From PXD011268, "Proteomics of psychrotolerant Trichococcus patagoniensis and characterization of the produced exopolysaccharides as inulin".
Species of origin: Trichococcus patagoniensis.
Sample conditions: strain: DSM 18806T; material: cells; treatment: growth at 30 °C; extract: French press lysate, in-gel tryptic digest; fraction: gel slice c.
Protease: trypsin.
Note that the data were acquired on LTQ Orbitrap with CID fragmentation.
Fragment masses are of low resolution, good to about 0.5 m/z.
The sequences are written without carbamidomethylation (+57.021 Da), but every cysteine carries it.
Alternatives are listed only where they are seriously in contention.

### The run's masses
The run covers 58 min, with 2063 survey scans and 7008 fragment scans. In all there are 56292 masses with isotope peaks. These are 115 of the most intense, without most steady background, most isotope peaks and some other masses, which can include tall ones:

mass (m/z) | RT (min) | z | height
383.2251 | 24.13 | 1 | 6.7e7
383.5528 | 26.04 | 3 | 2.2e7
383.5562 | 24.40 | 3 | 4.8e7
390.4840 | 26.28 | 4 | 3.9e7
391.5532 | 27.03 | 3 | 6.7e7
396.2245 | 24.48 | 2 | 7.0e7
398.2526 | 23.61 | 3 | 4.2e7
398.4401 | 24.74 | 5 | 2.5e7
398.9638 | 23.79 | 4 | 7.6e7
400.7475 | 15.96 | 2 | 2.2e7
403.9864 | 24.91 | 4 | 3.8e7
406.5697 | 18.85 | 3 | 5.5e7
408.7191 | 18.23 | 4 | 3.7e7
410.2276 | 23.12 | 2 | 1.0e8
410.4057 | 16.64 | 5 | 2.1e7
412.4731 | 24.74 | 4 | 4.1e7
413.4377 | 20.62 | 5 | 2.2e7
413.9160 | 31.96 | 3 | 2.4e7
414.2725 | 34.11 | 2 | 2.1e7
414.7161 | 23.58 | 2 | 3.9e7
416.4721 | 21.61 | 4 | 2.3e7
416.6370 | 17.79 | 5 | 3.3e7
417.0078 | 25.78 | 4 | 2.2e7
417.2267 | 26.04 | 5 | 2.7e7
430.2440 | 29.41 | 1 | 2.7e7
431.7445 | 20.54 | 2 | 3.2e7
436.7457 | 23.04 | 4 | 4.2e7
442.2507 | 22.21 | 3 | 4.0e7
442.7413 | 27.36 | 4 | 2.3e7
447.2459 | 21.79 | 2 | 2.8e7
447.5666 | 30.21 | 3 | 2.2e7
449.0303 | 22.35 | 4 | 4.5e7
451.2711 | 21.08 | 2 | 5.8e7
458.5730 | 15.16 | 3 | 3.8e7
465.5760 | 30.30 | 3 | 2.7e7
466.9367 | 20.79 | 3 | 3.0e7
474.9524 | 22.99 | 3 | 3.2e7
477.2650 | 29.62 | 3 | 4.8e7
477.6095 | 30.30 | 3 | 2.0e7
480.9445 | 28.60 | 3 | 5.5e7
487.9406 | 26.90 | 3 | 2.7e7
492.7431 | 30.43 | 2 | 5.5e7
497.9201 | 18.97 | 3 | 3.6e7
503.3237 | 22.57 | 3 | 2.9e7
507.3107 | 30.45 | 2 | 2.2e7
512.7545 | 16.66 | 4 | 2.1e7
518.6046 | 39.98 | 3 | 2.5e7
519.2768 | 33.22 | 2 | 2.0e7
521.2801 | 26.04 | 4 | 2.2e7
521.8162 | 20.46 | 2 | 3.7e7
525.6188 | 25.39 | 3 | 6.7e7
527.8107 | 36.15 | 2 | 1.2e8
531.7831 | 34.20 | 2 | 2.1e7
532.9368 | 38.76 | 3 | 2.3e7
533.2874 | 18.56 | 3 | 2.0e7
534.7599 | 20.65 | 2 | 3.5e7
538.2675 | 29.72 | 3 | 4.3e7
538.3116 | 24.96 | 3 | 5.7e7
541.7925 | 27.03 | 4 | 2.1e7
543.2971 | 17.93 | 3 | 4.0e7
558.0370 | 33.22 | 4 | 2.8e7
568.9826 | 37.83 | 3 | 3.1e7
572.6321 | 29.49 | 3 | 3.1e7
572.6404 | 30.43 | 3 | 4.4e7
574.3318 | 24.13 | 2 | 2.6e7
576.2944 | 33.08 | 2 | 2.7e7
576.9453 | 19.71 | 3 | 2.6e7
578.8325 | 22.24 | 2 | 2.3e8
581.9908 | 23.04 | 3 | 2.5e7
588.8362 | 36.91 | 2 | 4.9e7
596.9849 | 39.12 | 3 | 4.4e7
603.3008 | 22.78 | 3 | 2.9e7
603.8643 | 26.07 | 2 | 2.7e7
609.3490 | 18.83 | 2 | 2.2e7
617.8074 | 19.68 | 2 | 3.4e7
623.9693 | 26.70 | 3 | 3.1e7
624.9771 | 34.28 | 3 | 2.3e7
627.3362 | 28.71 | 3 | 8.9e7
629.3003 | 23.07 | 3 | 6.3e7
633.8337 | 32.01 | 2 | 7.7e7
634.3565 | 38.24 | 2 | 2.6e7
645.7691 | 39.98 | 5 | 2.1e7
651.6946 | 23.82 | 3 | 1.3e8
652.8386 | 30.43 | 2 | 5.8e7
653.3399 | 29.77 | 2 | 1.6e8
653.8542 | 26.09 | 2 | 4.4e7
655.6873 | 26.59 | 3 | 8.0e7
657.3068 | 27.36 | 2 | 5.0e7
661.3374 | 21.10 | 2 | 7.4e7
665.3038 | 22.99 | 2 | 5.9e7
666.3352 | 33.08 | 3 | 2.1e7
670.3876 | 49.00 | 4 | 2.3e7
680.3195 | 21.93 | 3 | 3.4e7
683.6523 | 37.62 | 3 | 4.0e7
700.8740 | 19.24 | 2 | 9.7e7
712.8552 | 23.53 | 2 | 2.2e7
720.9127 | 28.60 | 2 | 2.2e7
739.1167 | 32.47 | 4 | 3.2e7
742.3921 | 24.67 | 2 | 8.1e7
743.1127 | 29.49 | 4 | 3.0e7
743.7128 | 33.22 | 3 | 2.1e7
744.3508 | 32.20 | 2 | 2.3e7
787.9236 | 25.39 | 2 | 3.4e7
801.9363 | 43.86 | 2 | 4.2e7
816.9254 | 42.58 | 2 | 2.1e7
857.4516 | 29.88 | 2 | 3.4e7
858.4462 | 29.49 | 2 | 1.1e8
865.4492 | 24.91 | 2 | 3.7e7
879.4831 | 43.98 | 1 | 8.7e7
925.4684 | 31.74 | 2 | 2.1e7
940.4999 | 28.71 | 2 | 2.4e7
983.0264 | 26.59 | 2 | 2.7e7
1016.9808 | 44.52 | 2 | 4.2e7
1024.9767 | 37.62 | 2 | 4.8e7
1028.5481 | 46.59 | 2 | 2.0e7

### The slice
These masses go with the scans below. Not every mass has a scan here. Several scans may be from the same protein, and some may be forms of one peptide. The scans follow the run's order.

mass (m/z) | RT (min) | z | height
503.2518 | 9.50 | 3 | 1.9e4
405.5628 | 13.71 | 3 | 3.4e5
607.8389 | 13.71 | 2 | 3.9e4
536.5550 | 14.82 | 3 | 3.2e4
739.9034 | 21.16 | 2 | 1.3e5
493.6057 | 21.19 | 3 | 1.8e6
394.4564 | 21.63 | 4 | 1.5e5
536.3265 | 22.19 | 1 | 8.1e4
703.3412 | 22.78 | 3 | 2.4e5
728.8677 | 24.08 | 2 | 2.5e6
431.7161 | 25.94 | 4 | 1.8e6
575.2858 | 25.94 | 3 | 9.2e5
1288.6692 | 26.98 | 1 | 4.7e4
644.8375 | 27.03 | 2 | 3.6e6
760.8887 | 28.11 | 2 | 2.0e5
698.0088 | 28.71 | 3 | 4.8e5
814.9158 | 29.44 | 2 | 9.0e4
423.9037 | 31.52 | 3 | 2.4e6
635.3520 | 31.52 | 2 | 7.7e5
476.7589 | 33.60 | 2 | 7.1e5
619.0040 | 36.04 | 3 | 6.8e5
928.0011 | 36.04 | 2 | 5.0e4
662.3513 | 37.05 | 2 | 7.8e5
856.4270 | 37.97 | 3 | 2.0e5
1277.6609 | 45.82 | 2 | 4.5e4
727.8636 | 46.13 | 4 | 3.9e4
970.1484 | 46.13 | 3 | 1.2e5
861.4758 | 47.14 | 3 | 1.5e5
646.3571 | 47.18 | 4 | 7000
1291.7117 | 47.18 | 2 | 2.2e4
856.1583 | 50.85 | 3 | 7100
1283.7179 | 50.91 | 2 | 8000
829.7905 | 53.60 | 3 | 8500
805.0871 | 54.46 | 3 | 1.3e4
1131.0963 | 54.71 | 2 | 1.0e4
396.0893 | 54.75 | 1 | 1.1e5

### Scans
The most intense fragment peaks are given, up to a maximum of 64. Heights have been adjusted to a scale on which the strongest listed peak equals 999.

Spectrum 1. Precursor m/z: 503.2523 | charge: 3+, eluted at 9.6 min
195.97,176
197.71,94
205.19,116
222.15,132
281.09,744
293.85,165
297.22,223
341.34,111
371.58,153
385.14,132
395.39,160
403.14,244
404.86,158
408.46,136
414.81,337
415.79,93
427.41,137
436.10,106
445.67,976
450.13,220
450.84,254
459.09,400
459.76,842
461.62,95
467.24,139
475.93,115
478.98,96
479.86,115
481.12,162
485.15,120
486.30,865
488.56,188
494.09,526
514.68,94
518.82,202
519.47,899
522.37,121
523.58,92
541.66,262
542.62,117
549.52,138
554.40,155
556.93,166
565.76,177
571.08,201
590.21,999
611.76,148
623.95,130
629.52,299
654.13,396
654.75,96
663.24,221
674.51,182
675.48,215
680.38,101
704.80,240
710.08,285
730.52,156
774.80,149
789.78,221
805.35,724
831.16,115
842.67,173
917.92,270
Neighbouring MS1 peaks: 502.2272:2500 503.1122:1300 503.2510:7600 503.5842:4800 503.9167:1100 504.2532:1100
Likeliest peptide: VTEKEM(+15.99)ALAGGNGSK (99%)
From: Glutamate 5-kinase (proB, A0A2T5IFU8)
Fragment matches: 590.21 y7, 519.47 y6, 486.30 b9-H2O++, 459.76 b8++, 805.35 b7, 654.13 y13++, 403.14 b7++, 704.80 y14++

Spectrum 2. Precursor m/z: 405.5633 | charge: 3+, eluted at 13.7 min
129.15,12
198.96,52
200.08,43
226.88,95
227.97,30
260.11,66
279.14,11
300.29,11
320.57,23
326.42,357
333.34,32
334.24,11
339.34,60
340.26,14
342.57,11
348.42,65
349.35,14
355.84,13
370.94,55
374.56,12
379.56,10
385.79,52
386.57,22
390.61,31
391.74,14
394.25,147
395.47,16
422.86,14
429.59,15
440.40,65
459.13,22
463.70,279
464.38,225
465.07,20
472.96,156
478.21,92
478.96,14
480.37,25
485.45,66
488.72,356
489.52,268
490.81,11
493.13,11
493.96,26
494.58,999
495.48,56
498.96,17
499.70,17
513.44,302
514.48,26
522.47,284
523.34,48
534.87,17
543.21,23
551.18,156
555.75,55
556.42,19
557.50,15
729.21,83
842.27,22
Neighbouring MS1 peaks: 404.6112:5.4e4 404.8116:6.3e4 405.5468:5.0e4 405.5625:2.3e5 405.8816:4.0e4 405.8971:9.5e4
Likeliest peptide: ILADANGKGDIK (99%)
From: 33 kDa chaperonin (hslO, A0A2T5IPB4)
Fragment matches: 494.58 y10++, 551.18 y11++, 478.21 b10++, 260.11 y2

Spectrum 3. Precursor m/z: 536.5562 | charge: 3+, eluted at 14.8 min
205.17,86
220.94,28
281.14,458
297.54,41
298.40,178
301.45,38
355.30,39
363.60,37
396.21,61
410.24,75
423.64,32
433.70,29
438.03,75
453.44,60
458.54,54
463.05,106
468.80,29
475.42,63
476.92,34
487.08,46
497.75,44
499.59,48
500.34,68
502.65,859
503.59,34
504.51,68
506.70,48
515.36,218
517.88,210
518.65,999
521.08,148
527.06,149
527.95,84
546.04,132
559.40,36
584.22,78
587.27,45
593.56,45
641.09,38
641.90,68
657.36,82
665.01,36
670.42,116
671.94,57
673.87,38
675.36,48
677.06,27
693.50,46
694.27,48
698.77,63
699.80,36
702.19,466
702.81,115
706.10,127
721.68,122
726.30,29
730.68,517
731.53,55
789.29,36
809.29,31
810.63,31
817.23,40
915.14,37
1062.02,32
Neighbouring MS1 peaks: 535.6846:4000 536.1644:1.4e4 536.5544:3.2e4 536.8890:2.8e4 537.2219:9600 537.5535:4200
Likeliest peptide: FGGCM(+15.99)HINEPNCR (99%)
From: Small ribosomal subunit biogenesis GTPase RsgA (rsgA, A0A2T5IRG3)
Fragment matches: 730.68 y12++, 702.19 y11++, 546.04 y4, 706.10 b6, 721.68 y12-H2O++, 205.17 b2, 410.24 b7++, 675.36 y5, 673.87 y10++, 789.29 y6

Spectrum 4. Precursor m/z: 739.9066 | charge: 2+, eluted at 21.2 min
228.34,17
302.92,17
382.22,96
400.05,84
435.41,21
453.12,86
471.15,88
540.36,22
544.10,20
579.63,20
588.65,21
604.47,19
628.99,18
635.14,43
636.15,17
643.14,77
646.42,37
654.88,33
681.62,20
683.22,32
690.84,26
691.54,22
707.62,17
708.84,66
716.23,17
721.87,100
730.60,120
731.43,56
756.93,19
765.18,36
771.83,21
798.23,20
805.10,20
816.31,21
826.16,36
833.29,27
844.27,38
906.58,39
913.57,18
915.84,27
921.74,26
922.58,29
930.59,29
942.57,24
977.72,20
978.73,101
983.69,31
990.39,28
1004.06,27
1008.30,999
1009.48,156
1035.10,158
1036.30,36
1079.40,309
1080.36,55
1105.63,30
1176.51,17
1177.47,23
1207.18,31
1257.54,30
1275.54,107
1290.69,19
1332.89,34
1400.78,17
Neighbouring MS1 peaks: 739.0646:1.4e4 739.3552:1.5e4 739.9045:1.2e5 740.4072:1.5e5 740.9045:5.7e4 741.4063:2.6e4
Likeliest peptide: IGTKAPLYCTAVGK (99%)
From: Glycerol operon regulatory protein (C8U37_10381, A0A2T5IPE4)
Fragment matches: 1008.30 y9, 1079.40 y10, 1009.48 y9 isotope, 730.60 p-H2O++, 1275.54 b12, 382.22 b4-H2O, 471.15 b5, 453.12 b5-H2O, 400.05 b4, 1080.36 y10 isotope, 635.14 y6, 844.27 b8, 654.88 y12++, 683.22 y13++, 1257.54 b12-H2O, 990.39 y9-H2O, 816.31 a8, 636.15 y6 isotope, 1176.51 b11

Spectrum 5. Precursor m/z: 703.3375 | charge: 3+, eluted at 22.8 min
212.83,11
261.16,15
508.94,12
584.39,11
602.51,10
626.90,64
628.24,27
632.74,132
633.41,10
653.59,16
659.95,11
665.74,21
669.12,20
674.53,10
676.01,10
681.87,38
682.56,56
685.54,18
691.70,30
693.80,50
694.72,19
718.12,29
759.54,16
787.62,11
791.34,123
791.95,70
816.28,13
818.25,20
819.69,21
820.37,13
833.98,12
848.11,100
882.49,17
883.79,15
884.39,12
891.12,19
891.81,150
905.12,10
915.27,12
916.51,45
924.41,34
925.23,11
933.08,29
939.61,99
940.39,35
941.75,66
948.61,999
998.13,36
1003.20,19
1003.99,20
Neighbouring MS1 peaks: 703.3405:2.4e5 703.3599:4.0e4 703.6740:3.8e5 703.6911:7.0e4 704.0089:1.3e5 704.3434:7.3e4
Likeliest peptide: LVNSLM(+15.99)ENGYIDRNPDNK (99%)
From: Glycerol operon regulatory protein (C8U37_10381, A0A2T5IPE4)
Fragment matches: 948.61 y16++, 891.81 y15++, 632.74 y16+++, 791.34 y13++, 848.11 y14++, 939.61 y16-H2O++, 998.13 y17++, 924.41 b16++, 718.12 y12++, 665.74 y17+++, 818.25 b14++

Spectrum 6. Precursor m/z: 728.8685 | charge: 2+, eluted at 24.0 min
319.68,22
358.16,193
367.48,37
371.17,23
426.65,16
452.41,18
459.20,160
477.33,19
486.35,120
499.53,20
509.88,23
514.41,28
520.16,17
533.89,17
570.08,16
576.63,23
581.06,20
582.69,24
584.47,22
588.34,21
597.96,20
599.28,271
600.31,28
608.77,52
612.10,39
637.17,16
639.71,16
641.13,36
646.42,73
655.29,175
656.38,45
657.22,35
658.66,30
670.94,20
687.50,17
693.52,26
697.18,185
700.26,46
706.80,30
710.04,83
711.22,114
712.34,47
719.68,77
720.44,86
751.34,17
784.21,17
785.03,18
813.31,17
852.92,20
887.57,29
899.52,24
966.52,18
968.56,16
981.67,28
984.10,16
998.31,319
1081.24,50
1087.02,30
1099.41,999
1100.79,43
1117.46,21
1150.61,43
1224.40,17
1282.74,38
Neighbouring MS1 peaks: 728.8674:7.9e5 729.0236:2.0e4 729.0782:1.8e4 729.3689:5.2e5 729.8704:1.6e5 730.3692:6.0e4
Likeliest peptide: VDRDLEGNVTPIE (99%)
From: Phosphate-binding protein (C8U37_106148, A0A2T5IMM3)
Fragment matches: 1099.41 b10, 998.31 b9, 599.28 b5, 358.16 y3, 655.29 y6-NH3 or b12++, 459.20 y4, 486.35 b4, 711.22 b6-NH3, 600.31 b5 isotope, 899.52 b8, 371.17 b3

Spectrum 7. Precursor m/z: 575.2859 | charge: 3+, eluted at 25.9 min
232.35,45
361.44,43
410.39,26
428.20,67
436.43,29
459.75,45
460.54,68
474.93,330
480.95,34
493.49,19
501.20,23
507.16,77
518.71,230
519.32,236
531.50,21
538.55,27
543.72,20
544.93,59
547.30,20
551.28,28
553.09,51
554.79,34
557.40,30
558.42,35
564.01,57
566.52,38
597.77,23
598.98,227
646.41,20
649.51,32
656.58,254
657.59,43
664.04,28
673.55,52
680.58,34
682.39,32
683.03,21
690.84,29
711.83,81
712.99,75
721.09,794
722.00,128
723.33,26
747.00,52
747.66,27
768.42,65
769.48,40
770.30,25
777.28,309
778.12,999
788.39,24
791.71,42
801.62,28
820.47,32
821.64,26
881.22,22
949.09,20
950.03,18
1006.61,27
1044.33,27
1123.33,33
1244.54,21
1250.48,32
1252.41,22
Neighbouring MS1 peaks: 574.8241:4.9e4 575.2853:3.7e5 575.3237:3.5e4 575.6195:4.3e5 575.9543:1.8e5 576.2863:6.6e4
Likeliest peptide: GILEDYDRCKLEGR (99%)
From: AGCS family alanine or glycine:cation symporter (C8U37_104116, A0A2T5INT9)
Fragment matches: 721.09 y11++, 777.28 y12++, 656.58 y10++, 518.71 y12+++, 598.98 y9++, 711.83 y11-H2O++, 747.00 b12++, 459.75 y7++, 682.39 b11++, 1250.48 b10, 788.39 b7-H2O

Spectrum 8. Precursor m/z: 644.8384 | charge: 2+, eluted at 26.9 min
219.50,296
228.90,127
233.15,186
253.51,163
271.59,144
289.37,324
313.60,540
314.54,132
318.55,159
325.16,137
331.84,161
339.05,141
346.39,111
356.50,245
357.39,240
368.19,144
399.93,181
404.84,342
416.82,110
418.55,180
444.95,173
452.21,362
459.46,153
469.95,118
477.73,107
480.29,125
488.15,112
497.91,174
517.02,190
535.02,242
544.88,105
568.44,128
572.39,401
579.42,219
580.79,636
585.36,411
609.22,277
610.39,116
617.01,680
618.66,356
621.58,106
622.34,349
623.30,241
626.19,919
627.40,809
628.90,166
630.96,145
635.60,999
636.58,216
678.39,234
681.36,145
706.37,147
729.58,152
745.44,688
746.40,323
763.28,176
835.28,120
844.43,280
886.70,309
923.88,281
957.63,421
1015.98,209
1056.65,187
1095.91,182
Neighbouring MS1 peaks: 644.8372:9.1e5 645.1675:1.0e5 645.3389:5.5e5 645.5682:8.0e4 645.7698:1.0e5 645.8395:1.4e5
Likeliest peptide: MTVIVNGDGLGGR (99%)
From: 33 kDa chaperonin (hslO, A0A2T5IPB4)
Fragment matches: 635.60 p-H2O++, 745.44 y8, 957.63 y10, 289.37 y3, 746.40 y8 isotope, 844.43 y9, 579.42 y12++, 1056.65 y11, 233.15 b2, 459.46 y5

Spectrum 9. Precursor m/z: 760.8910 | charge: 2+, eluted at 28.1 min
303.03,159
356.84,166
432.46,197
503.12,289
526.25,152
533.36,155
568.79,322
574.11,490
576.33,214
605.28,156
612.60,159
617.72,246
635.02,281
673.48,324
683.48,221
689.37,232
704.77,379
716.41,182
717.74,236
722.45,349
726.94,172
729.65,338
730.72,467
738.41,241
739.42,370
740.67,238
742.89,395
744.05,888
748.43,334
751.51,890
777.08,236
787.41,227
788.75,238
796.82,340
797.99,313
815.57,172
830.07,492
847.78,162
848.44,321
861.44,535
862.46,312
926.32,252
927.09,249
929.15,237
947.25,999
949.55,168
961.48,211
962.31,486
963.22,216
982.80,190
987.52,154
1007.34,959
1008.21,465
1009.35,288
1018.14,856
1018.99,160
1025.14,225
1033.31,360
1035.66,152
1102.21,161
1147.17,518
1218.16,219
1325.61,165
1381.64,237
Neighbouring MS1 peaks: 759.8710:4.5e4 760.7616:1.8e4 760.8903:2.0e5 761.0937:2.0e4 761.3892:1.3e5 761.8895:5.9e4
Likeliest peptide: AYAIDATAAVAEAQR (99%)
From: 33 kDa chaperonin (hslO, A0A2T5IPB4)
Fragment matches: 947.25 b10, 751.51 p-H2O++, 744.05 y7, 1018.14 b11, 1147.17 b12, 574.11 y5, 848.44 b9, 503.12 y4, 929.15 b10-H2O, 777.08 b8, 1102.21 y11, 1018.99 b11 isotope, 303.03 y2, 605.28 b6, 987.52 y10

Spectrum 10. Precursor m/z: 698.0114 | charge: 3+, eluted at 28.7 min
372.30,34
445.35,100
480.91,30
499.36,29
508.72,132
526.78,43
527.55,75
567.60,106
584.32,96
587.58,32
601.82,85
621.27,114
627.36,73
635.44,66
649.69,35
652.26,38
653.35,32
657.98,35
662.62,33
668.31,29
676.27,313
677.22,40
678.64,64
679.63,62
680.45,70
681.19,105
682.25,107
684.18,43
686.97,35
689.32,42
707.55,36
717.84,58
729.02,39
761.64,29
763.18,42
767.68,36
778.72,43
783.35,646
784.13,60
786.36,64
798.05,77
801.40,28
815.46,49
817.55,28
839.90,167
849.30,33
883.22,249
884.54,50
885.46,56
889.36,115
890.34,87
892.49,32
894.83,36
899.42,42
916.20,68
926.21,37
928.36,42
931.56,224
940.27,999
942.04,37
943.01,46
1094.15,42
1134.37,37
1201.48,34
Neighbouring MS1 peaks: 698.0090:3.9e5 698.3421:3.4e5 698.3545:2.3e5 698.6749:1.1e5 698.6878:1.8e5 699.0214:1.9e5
Relative to scan 5, this peptide measures about 15.98 Da lighter. The peaks in common include scan 5's y12++. Moved by the same mass, divided by the ion's charge: scan 5's y13++ to 783.35, y14++ to 839.90, y16++ to 940.27.
Likeliest peptide: LVNSLMENGYIDRNPDNK (99%)
From: Glycerol operon regulatory protein (C8U37_10381, A0A2T5IPE4)
Fragment matches: 940.27 y16++, 783.35 y13++, 931.56 y16-H2O++, 839.90 y14++, 567.60 y9++, 717.84 y12++

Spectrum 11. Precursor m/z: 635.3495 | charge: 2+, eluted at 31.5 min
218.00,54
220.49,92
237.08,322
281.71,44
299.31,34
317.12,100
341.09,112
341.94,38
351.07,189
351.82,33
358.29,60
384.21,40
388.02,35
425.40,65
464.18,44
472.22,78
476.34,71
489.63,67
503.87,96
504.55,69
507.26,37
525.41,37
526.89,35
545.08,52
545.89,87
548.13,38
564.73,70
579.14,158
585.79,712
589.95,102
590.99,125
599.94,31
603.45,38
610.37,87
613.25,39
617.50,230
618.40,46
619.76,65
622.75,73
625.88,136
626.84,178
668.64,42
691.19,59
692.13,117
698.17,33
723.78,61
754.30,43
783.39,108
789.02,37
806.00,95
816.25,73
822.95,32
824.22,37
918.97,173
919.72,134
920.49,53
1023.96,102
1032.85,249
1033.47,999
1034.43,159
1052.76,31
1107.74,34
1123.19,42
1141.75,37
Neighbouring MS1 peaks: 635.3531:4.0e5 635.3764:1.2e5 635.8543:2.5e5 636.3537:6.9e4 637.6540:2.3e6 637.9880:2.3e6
Likeliest peptide: VHNIDFLNVAK (99%)
From: Glycerol operon regulatory protein (C8U37_10381, A0A2T5IPE4)
Fragment matches: 1033.47 y9, 585.79 y10++, 237.08 b2, 351.07 b3, 579.14 b5, 317.12 y3, 218.00 y2, 464.18 b4

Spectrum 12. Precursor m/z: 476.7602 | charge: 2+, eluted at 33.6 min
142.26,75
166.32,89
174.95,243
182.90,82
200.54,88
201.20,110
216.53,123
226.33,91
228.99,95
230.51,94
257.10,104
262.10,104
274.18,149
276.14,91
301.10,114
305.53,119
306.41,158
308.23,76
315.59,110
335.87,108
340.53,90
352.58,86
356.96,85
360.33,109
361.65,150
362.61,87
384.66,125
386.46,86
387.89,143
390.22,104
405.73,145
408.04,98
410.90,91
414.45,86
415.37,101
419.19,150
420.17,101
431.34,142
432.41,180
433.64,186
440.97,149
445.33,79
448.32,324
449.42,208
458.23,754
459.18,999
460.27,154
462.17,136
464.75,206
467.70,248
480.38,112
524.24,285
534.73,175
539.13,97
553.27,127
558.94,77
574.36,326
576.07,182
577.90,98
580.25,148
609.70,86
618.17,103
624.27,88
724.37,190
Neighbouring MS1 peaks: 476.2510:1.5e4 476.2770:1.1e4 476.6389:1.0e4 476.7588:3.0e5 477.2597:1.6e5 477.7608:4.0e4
Likeliest peptide: DISIFTTR (75%); another sequence or form (25%)
From: Sugar-phosphatase (C8U37_11727, A0A2T5IF16), if the peptide is right
Fragment matches: 524.24 y4, 467.70 p-H2O++, 174.95 y1, 724.37 y6, 576.07 b5, 228.99 b2, 276.14 y2

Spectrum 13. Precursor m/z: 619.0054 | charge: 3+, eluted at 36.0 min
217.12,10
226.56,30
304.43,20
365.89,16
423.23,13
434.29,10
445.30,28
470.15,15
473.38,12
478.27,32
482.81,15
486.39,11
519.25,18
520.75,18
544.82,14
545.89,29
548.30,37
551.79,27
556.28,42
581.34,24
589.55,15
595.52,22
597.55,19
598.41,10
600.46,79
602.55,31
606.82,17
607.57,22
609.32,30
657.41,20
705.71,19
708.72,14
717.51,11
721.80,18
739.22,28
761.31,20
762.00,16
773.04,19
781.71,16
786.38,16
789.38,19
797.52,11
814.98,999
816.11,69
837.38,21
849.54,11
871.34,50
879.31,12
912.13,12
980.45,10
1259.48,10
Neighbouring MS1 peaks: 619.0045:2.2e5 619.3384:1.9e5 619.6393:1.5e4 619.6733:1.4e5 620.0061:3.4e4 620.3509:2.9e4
Likeliest peptide: ILGEENVEVLEKMPVR (90%)
From: 33 kDa chaperonin (hslO, A0A2T5IPB4)
Fragment matches: 814.98 y14++, 600.46 y10++, 871.34 y15++, 581.34 y15+++

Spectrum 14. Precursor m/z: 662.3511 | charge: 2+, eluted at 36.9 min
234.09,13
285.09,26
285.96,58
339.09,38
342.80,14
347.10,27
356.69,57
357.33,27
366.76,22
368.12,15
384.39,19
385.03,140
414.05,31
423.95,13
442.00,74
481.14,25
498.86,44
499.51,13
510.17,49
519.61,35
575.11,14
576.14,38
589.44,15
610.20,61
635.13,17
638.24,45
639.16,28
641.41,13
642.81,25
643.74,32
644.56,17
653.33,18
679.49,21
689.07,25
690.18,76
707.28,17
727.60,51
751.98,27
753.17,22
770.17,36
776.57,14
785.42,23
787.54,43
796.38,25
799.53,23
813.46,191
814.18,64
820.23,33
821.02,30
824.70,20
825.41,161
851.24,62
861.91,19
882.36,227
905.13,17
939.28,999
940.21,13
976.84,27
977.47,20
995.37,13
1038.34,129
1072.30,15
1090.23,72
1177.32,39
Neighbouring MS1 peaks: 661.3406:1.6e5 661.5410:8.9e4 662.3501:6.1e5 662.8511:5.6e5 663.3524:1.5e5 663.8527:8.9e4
Likeliest peptide: GDLVGGPAFYLSK (99%)
From: AGCS family alanine or glycine:cation symporter (C8U37_104116, A0A2T5INT9)
Fragment matches: 939.28 y9, 882.36 y8, 825.41 y7, 385.03 b4, 1038.34 y10, 442.00 b5, 1090.23 b11, 814.18 b9, 285.96 b3, 510.17 y4, 498.86 b6, 1177.32 b12, 576.14 y11++, 519.61 y10++, 414.05 a5, 347.10 y3, 481.14 b6-H2O, 977.47 b10, 940.21 y9 isotope

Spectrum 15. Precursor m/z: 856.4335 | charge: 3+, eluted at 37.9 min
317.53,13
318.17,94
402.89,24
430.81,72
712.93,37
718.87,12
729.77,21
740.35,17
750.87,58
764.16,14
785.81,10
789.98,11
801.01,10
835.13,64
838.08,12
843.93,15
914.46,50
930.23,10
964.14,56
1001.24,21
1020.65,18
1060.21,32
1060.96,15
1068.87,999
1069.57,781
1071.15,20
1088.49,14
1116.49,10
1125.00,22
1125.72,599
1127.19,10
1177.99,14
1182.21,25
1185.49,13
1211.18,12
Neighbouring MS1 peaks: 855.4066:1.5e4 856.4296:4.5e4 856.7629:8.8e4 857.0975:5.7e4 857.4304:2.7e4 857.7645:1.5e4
Likeliest peptide: M(+15.99)GIIPIVNENDAVSVEELDHQTK (90%)
From: Glutamate 5-kinase (proB, A0A2T5IFU8)
Fragment matches: 1068.87 y19++, 1125.72 y20++, 318.17 b3, 750.87 y20+++, 964.14 y17++, 712.93 y19+++, 1182.21 y21++

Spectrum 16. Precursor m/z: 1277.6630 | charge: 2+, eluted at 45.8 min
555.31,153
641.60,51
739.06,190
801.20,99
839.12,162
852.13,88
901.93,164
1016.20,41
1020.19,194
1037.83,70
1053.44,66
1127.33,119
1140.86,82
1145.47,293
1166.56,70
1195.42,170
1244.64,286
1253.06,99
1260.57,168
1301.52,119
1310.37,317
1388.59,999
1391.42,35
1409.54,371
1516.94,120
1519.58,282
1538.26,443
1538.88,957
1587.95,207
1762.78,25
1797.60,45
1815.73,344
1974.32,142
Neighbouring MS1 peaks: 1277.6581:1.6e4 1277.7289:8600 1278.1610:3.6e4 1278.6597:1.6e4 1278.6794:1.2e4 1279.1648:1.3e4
Likeliest peptide: VLDGAVALLDAQSGVEPQTETVWR (90%)
From: Elongation factor G (fusA, A0A2T5IP98)
Fragment matches: 1388.59 y12, 1538.88 b16, 1409.54 b15, 1815.73 y16, 1310.37 b14, 1145.47 y9, 1244.64 y10, 1587.95 y14, 739.06 b8, 555.31 b6, 1516.94 y13, 1127.33 y9-H2O, 1301.52 y11, 852.13 y15++ or b9, 1166.56 b12, 1797.60 y16-H2O, 1016.20 y8

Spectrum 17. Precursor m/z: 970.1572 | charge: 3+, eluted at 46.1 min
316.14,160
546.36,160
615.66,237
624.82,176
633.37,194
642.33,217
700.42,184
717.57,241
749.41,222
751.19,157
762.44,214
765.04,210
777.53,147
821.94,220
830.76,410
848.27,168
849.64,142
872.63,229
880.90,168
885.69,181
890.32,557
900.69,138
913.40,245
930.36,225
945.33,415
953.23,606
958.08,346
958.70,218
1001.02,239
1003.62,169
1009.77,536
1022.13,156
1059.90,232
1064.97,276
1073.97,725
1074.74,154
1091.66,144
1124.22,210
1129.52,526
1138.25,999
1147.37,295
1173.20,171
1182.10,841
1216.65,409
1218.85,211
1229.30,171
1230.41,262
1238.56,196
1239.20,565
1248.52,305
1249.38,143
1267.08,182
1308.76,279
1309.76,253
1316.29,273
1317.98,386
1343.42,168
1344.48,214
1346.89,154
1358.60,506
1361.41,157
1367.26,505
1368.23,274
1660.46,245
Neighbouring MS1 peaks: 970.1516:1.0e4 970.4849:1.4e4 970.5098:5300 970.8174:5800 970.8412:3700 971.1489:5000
Likeliest peptide: ATFDKWVLAGEESIITQEQESNGTVR (99%)
From: Phosphate-binding protein (C8U37_106148, A0A2T5IMM3)
Fragment matches: 1138.25 b20++, 1182.10 b21++, 1073.97 b19++, 1239.20 b22++, 890.32 y8, 1009.77 b18++, 1358.60 b25-H2O++, 1367.26 b25++, 945.33 b17++, 830.76 b15++, 1317.98 b24++, 1248.52 y11, 1147.37 y10, 1064.97 b19-H2O++, 717.57 b13++, 1001.02 b18-H2O++, 749.41 b6, 821.94 b15-H2O++, 762.44 y7, 1344.48 y12-NH3, 633.37 y6, 624.82 y11++, 1173.20 b21-H2O++ or y21++, 848.27 b7, 546.36 y5, 1361.41 y12, 1022.13 y19-H2O++, 1249.38 y11 isotope

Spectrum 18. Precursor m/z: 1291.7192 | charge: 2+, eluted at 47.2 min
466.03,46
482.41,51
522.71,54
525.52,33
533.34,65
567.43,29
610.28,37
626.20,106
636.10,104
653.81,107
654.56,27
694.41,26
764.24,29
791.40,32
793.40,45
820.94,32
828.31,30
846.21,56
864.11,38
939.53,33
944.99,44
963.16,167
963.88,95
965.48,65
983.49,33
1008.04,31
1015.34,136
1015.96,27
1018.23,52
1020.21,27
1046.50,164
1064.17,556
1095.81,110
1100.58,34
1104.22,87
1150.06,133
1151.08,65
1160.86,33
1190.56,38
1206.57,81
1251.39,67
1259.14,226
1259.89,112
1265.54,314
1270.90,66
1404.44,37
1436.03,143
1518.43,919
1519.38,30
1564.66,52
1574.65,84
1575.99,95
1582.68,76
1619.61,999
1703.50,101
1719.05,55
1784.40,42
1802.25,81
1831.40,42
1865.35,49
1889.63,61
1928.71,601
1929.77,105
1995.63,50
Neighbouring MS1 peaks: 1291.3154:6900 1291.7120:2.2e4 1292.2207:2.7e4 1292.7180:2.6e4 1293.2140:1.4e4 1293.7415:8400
Likeliest peptide: VAIVGITPIVTPGVGVTDLSM(+15.99)EELR (90%)
From: Phosphate-binding protein (C8U37_106148, A0A2T5IMM3)
Fragment matches: 1619.61 y15, 1518.43 y14, 1928.71 y18, 1064.17 b11, 1265.54 y11, 963.16 b10, 1046.50 b11-H2O, 1015.34 y19++, 1150.06 y22++, 626.20 a7, 1929.77 y18 isotope, 636.10 b7-H2O, 1574.65 b17, 1206.57 y23++, 846.21 b9-H2O, 864.11 b9, 1404.44 y13-NH3, 1100.58 y21++, 1008.04 y8, 1519.38 y14 isotope

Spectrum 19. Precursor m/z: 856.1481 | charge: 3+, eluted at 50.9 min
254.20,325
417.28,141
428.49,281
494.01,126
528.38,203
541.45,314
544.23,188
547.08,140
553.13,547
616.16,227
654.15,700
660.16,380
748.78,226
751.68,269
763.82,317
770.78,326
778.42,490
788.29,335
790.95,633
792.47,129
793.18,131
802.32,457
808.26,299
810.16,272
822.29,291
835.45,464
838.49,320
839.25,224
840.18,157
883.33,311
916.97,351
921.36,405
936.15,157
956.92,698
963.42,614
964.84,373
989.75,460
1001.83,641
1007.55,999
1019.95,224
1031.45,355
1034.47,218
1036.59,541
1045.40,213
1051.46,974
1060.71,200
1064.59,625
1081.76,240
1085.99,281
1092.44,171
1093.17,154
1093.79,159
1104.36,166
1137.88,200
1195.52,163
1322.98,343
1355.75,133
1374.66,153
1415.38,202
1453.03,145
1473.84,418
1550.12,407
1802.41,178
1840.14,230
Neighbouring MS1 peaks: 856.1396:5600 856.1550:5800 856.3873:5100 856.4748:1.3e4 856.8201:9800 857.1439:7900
Relative to scan 18, this peptide measures about 16.00 Da lighter. Recurring here: that scan's b10 and b11. Shifted by that mass, divided by the ion's charge: scan 18's y19++ to 1007.55, y21++ to 1092.44.
Likeliest peptide: VAIVGITPIVTPGVGVTDLSMEELR (90%)
From: Phosphate-binding protein (C8U37_106148, A0A2T5IMM3)
Fragment matches: 1007.55 y19++, 654.15 b7, 956.92 y18++, 1001.83 b21-H2O++, 1064.59 b11, 963.42 b10, 553.13 b6, 802.32 y15++, 1473.84 b16, 788.29 b17++, 751.68 y14++, 1092.44 y21++, 1093.17 y9, 1374.66 b15, 417.28 y3, 547.08 y9++

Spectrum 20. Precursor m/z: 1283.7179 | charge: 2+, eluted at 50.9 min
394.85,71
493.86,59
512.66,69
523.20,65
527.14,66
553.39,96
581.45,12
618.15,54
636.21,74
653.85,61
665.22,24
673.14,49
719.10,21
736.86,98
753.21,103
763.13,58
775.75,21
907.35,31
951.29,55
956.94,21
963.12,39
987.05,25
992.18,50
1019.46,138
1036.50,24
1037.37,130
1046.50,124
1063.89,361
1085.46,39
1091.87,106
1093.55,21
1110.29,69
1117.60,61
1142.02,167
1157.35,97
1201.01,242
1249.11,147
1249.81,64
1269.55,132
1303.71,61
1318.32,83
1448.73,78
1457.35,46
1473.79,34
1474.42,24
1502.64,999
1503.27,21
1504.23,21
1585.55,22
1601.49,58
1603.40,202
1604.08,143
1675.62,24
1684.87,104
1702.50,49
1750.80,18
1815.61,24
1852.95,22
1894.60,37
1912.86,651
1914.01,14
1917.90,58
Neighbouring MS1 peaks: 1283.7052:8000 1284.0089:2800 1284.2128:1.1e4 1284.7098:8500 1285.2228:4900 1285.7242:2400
The same neutral mass as scan 19, at another charge and at about the same time. Recurring here: that scan's b6, b16, y9 and y18++.
Likeliest peptide: VAIVGITPIVTPGVGVTDLSMEELR (90%)
From: Phosphate-binding protein (C8U37_106148, A0A2T5IMM3)
Fragment matches: 1502.64 y14, 1912.86 y18, 1063.89 y20++, 1603.40 y15, 1142.02 y22++, 1046.50 b11-H2O, 1684.87 y16-H2O, 553.39 b6, 636.21 b7-H2O, 992.18 y8, 1473.79 b16, 1036.50 a11, 1585.55 y15-H2O, 956.94 y18++, 1093.55 y9, 1914.01 y18 isotope

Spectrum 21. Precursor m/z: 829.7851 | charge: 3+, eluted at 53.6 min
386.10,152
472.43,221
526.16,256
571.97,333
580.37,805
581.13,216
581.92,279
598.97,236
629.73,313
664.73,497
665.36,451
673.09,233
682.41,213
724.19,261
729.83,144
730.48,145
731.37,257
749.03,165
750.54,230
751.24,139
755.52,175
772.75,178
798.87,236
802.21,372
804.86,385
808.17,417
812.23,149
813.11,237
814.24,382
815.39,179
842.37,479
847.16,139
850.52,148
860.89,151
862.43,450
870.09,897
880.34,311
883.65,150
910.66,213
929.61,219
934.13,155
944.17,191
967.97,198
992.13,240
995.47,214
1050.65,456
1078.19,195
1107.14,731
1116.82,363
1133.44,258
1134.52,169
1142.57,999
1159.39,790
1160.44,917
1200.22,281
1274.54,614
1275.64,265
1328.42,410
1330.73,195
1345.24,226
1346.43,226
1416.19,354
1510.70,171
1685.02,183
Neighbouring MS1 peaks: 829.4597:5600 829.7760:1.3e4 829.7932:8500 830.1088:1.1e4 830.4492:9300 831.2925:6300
Likeliest peptide: NKQQMVLTQAADPTVLFDVLAGK (99%)
From: Glutamate 5-kinase (proB, A0A2T5IFU8)
Fragment matches: 1142.57 b10 or b21++, 870.09 b16++, 580.37 y11++, 1159.39 y11, 1107.14 b20++, 1274.54 y12, 664.73 b12++, 842.37 b7, 1050.65 b19++, 862.43 y8, 1328.42 b12, 571.97 b10++, 880.34 y17++, 1275.64 y12 isotope, 1133.44 b21-H2O++, 731.37 y7-H2O, 992.13 b18-H2O++, 673.09 y13++, 472.43 b8++, 929.61 y18++, 995.47 y19++, 772.75 y15++, 860.89 b16-H2O++

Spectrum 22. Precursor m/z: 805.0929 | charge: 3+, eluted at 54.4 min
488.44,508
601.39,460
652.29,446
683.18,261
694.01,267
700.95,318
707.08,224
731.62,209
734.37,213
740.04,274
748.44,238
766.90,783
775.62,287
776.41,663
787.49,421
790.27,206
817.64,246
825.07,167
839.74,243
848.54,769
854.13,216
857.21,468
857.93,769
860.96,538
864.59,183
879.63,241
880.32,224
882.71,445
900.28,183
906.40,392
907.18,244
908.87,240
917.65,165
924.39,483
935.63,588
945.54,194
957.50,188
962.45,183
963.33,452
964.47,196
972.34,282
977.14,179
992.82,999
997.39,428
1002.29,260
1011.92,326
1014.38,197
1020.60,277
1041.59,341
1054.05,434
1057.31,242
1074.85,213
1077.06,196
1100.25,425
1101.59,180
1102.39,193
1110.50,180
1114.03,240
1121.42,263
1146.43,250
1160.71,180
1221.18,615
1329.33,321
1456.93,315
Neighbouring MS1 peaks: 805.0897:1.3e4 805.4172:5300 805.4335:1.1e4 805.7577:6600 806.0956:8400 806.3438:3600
Likeliest peptide: ADGSVNYQM(+15.99)IDRLAYVLTVLR (99%)
From: Glutamate 5-kinase (proB, A0A2T5IFU8)
Fragment matches: 992.82 y16++, 935.63 y15++, 488.44 y4, 601.39 y5, 963.33 b17++, 1114.03 y19++, 854.13 y14++, 731.62 b13-H2O++, 790.27 y13++, 1014.38 b18++, 917.65 y8-NH3

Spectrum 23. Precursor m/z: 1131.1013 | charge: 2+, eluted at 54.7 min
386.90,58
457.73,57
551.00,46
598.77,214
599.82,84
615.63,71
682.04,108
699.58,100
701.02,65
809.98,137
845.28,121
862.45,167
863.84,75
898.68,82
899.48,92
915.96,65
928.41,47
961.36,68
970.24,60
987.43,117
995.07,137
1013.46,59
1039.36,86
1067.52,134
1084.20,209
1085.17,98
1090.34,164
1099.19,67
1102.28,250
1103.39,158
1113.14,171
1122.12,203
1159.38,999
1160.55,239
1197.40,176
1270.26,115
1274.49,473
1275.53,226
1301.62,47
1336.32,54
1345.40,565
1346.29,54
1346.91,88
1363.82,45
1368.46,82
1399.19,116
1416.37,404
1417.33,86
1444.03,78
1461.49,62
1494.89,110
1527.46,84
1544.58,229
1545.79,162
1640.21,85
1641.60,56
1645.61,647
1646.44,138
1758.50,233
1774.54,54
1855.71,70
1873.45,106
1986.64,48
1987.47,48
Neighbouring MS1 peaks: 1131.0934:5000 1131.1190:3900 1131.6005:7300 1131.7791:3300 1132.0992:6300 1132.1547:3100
Compared with scan 21, the neutral mass is about 226.15 Da lighter. Recurring here: scan 21's y8, y11 and y12. Shifted by that mass: that scan's b12 to 1102.28 (b10 here).
Likeliest peptide: QQM(+15.99)VLTQAADPTVLFDVLAGK (99%)
From: Glutamate 5-kinase (proB, A0A2T5IFU8)
Fragment matches: 1159.38 y11, 1645.61 y16, 1345.40 y13, 1274.49 y12, 1416.37 y14, 1102.28 b10, 1160.55 y11 isotope, 1758.50 y17, 1544.58 y15, 1275.53 y12 isotope, 1084.20 b10-H2O, 1122.12 p-H2O++, 862.45 y8, 1103.39 b10 isotope, 1646.44 y16 isotope, 845.28 b7, 987.43 b9, 1085.17 b10-H2O isotope, 1417.33 y14 isotope, 1527.46 y15-NH3, 1855.71 b17-H2O, 961.36 y9, 970.24 b9-NH3, 386.90 b3-NH3, 1641.60 b15-H2O, 1774.54 b16, 1346.29 y13 isotope

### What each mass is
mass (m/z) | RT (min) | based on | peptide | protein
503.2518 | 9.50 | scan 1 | VTEKEM(+15.99)ALAGGNGSK | proB
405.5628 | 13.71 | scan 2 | ILADANGKGDIK | hslO
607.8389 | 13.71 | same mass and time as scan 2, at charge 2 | ILADANGKGDIK | hslO
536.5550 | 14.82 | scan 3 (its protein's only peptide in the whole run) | FGGCM(+15.99)HINEPNCR | rsgA (rests on one peptide)
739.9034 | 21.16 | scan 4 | IGTKAPLYCTAVGK | Glycerol operon regulatory protein (A0A2T5IPE4)
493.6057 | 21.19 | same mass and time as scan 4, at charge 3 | IGTKAPLYCTAVGK | Glycerol operon regulatory protein (A0A2T5IPE4)
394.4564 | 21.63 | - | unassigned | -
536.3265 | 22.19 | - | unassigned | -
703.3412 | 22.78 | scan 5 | LVNSLM(+15.99)ENGYIDRNPDNK | Glycerol operon regulatory protein (A0A2T5IPE4)
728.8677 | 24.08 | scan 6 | VDRDLEGNVTPIE | Phosphate-binding protein (A0A2T5IMM3)
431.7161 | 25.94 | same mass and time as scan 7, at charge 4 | GILEDYDRCKLEGR | AGCS family alanine or glycine:cation symporter (A0A2T5INT9)
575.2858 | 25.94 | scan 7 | GILEDYDRCKLEGR | AGCS family alanine or glycine:cation symporter (A0A2T5INT9)
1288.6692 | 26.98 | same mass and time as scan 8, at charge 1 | MTVIVNGDGLGGR | hslO
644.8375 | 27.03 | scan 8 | MTVIVNGDGLGGR | hslO
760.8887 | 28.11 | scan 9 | AYAIDATAAVAEAQR | hslO
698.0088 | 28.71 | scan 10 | LVNSLMENGYIDRNPDNK | Glycerol operon regulatory protein (A0A2T5IPE4)
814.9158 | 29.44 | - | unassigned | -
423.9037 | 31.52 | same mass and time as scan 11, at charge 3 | VHNIDFLNVAK | Glycerol operon regulatory protein (A0A2T5IPE4)
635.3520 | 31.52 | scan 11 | VHNIDFLNVAK | Glycerol operon regulatory protein (A0A2T5IPE4)
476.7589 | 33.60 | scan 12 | DISIFTTR (uncertain) | Sugar-phosphatase (A0A2T5IF16), if the peptide is right
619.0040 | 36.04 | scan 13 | ILGEENVEVLEKMPVR | hslO
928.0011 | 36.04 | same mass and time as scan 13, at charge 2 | ILGEENVEVLEKMPVR | hslO
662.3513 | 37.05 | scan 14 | GDLVGGPAFYLSK | AGCS family alanine or glycine:cation symporter (A0A2T5INT9)
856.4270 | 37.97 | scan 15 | M(+15.99)GIIPIVNENDAVSVEELDHQTK | proB
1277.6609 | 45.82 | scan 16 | VLDGAVALLDAQSGVEPQTETVWR | fusA
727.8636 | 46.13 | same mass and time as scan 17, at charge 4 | ATFDKWVLAGEESIITQEQESNGTVR | Phosphate-binding protein (A0A2T5IMM3)
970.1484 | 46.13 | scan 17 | ATFDKWVLAGEESIITQEQESNGTVR | Phosphate-binding protein (A0A2T5IMM3)
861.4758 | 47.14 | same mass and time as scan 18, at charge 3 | VAIVGITPIVTPGVGVTDLSM(+15.99)EELR | Phosphate-binding protein (A0A2T5IMM3)
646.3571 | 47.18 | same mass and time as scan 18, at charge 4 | VAIVGITPIVTPGVGVTDLSM(+15.99)EELR | Phosphate-binding protein (A0A2T5IMM3)
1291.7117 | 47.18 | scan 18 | VAIVGITPIVTPGVGVTDLSM(+15.99)EELR | Phosphate-binding protein (A0A2T5IMM3)
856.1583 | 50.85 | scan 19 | VAIVGITPIVTPGVGVTDLSMEELR | Phosphate-binding protein (A0A2T5IMM3)
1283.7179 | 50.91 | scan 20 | VAIVGITPIVTPGVGVTDLSMEELR | Phosphate-binding protein (A0A2T5IMM3)
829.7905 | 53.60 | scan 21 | NKQQMVLTQAADPTVLFDVLAGK | proB
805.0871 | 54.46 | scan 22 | ADGSVNYQM(+15.99)IDRLAYVLTVLR | proB
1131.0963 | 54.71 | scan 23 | QQM(+15.99)VLTQAADPTVLFDVLAGK | proB
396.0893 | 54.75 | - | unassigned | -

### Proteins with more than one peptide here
- Scans 1, 15, 21, 22 and 23: 5 peptides of Glutamate 5-kinase (proB, A0A2T5IFU8). These scans cover residues 26-46, 134-156, 205-219 and 238-260 of its 271 residues.
- Scans 2, 8, 9 and 13: 4 peptides of 33 kDa chaperonin (hslO, A0A2T5IPB4). These scans cover residues 17-31, 64-88 and 220-235 of its 300 residues.
- Scans 4, 5, 10 and 11: 3 peptides of Glycerol operon regulatory protein (C8U37_10381, A0A2T5IPE4). These scans cover residues 53-70, 86-96 and 138-151 of its 259 residues.
- Scans 6, 17, 18, 19 and 20: 3 peptides of Phosphate-binding protein (C8U37_106148, A0A2T5IMM3). These scans cover residues 102-126, 159-184 and 274-286 of its 286 residues.
- Scans 7 and 14: 2 peptides of AGCS family alanine or glycine:cation symporter (C8U37_104116, A0A2T5INT9). These scans cover residues 132-144 and 440-453 of its 461 residues.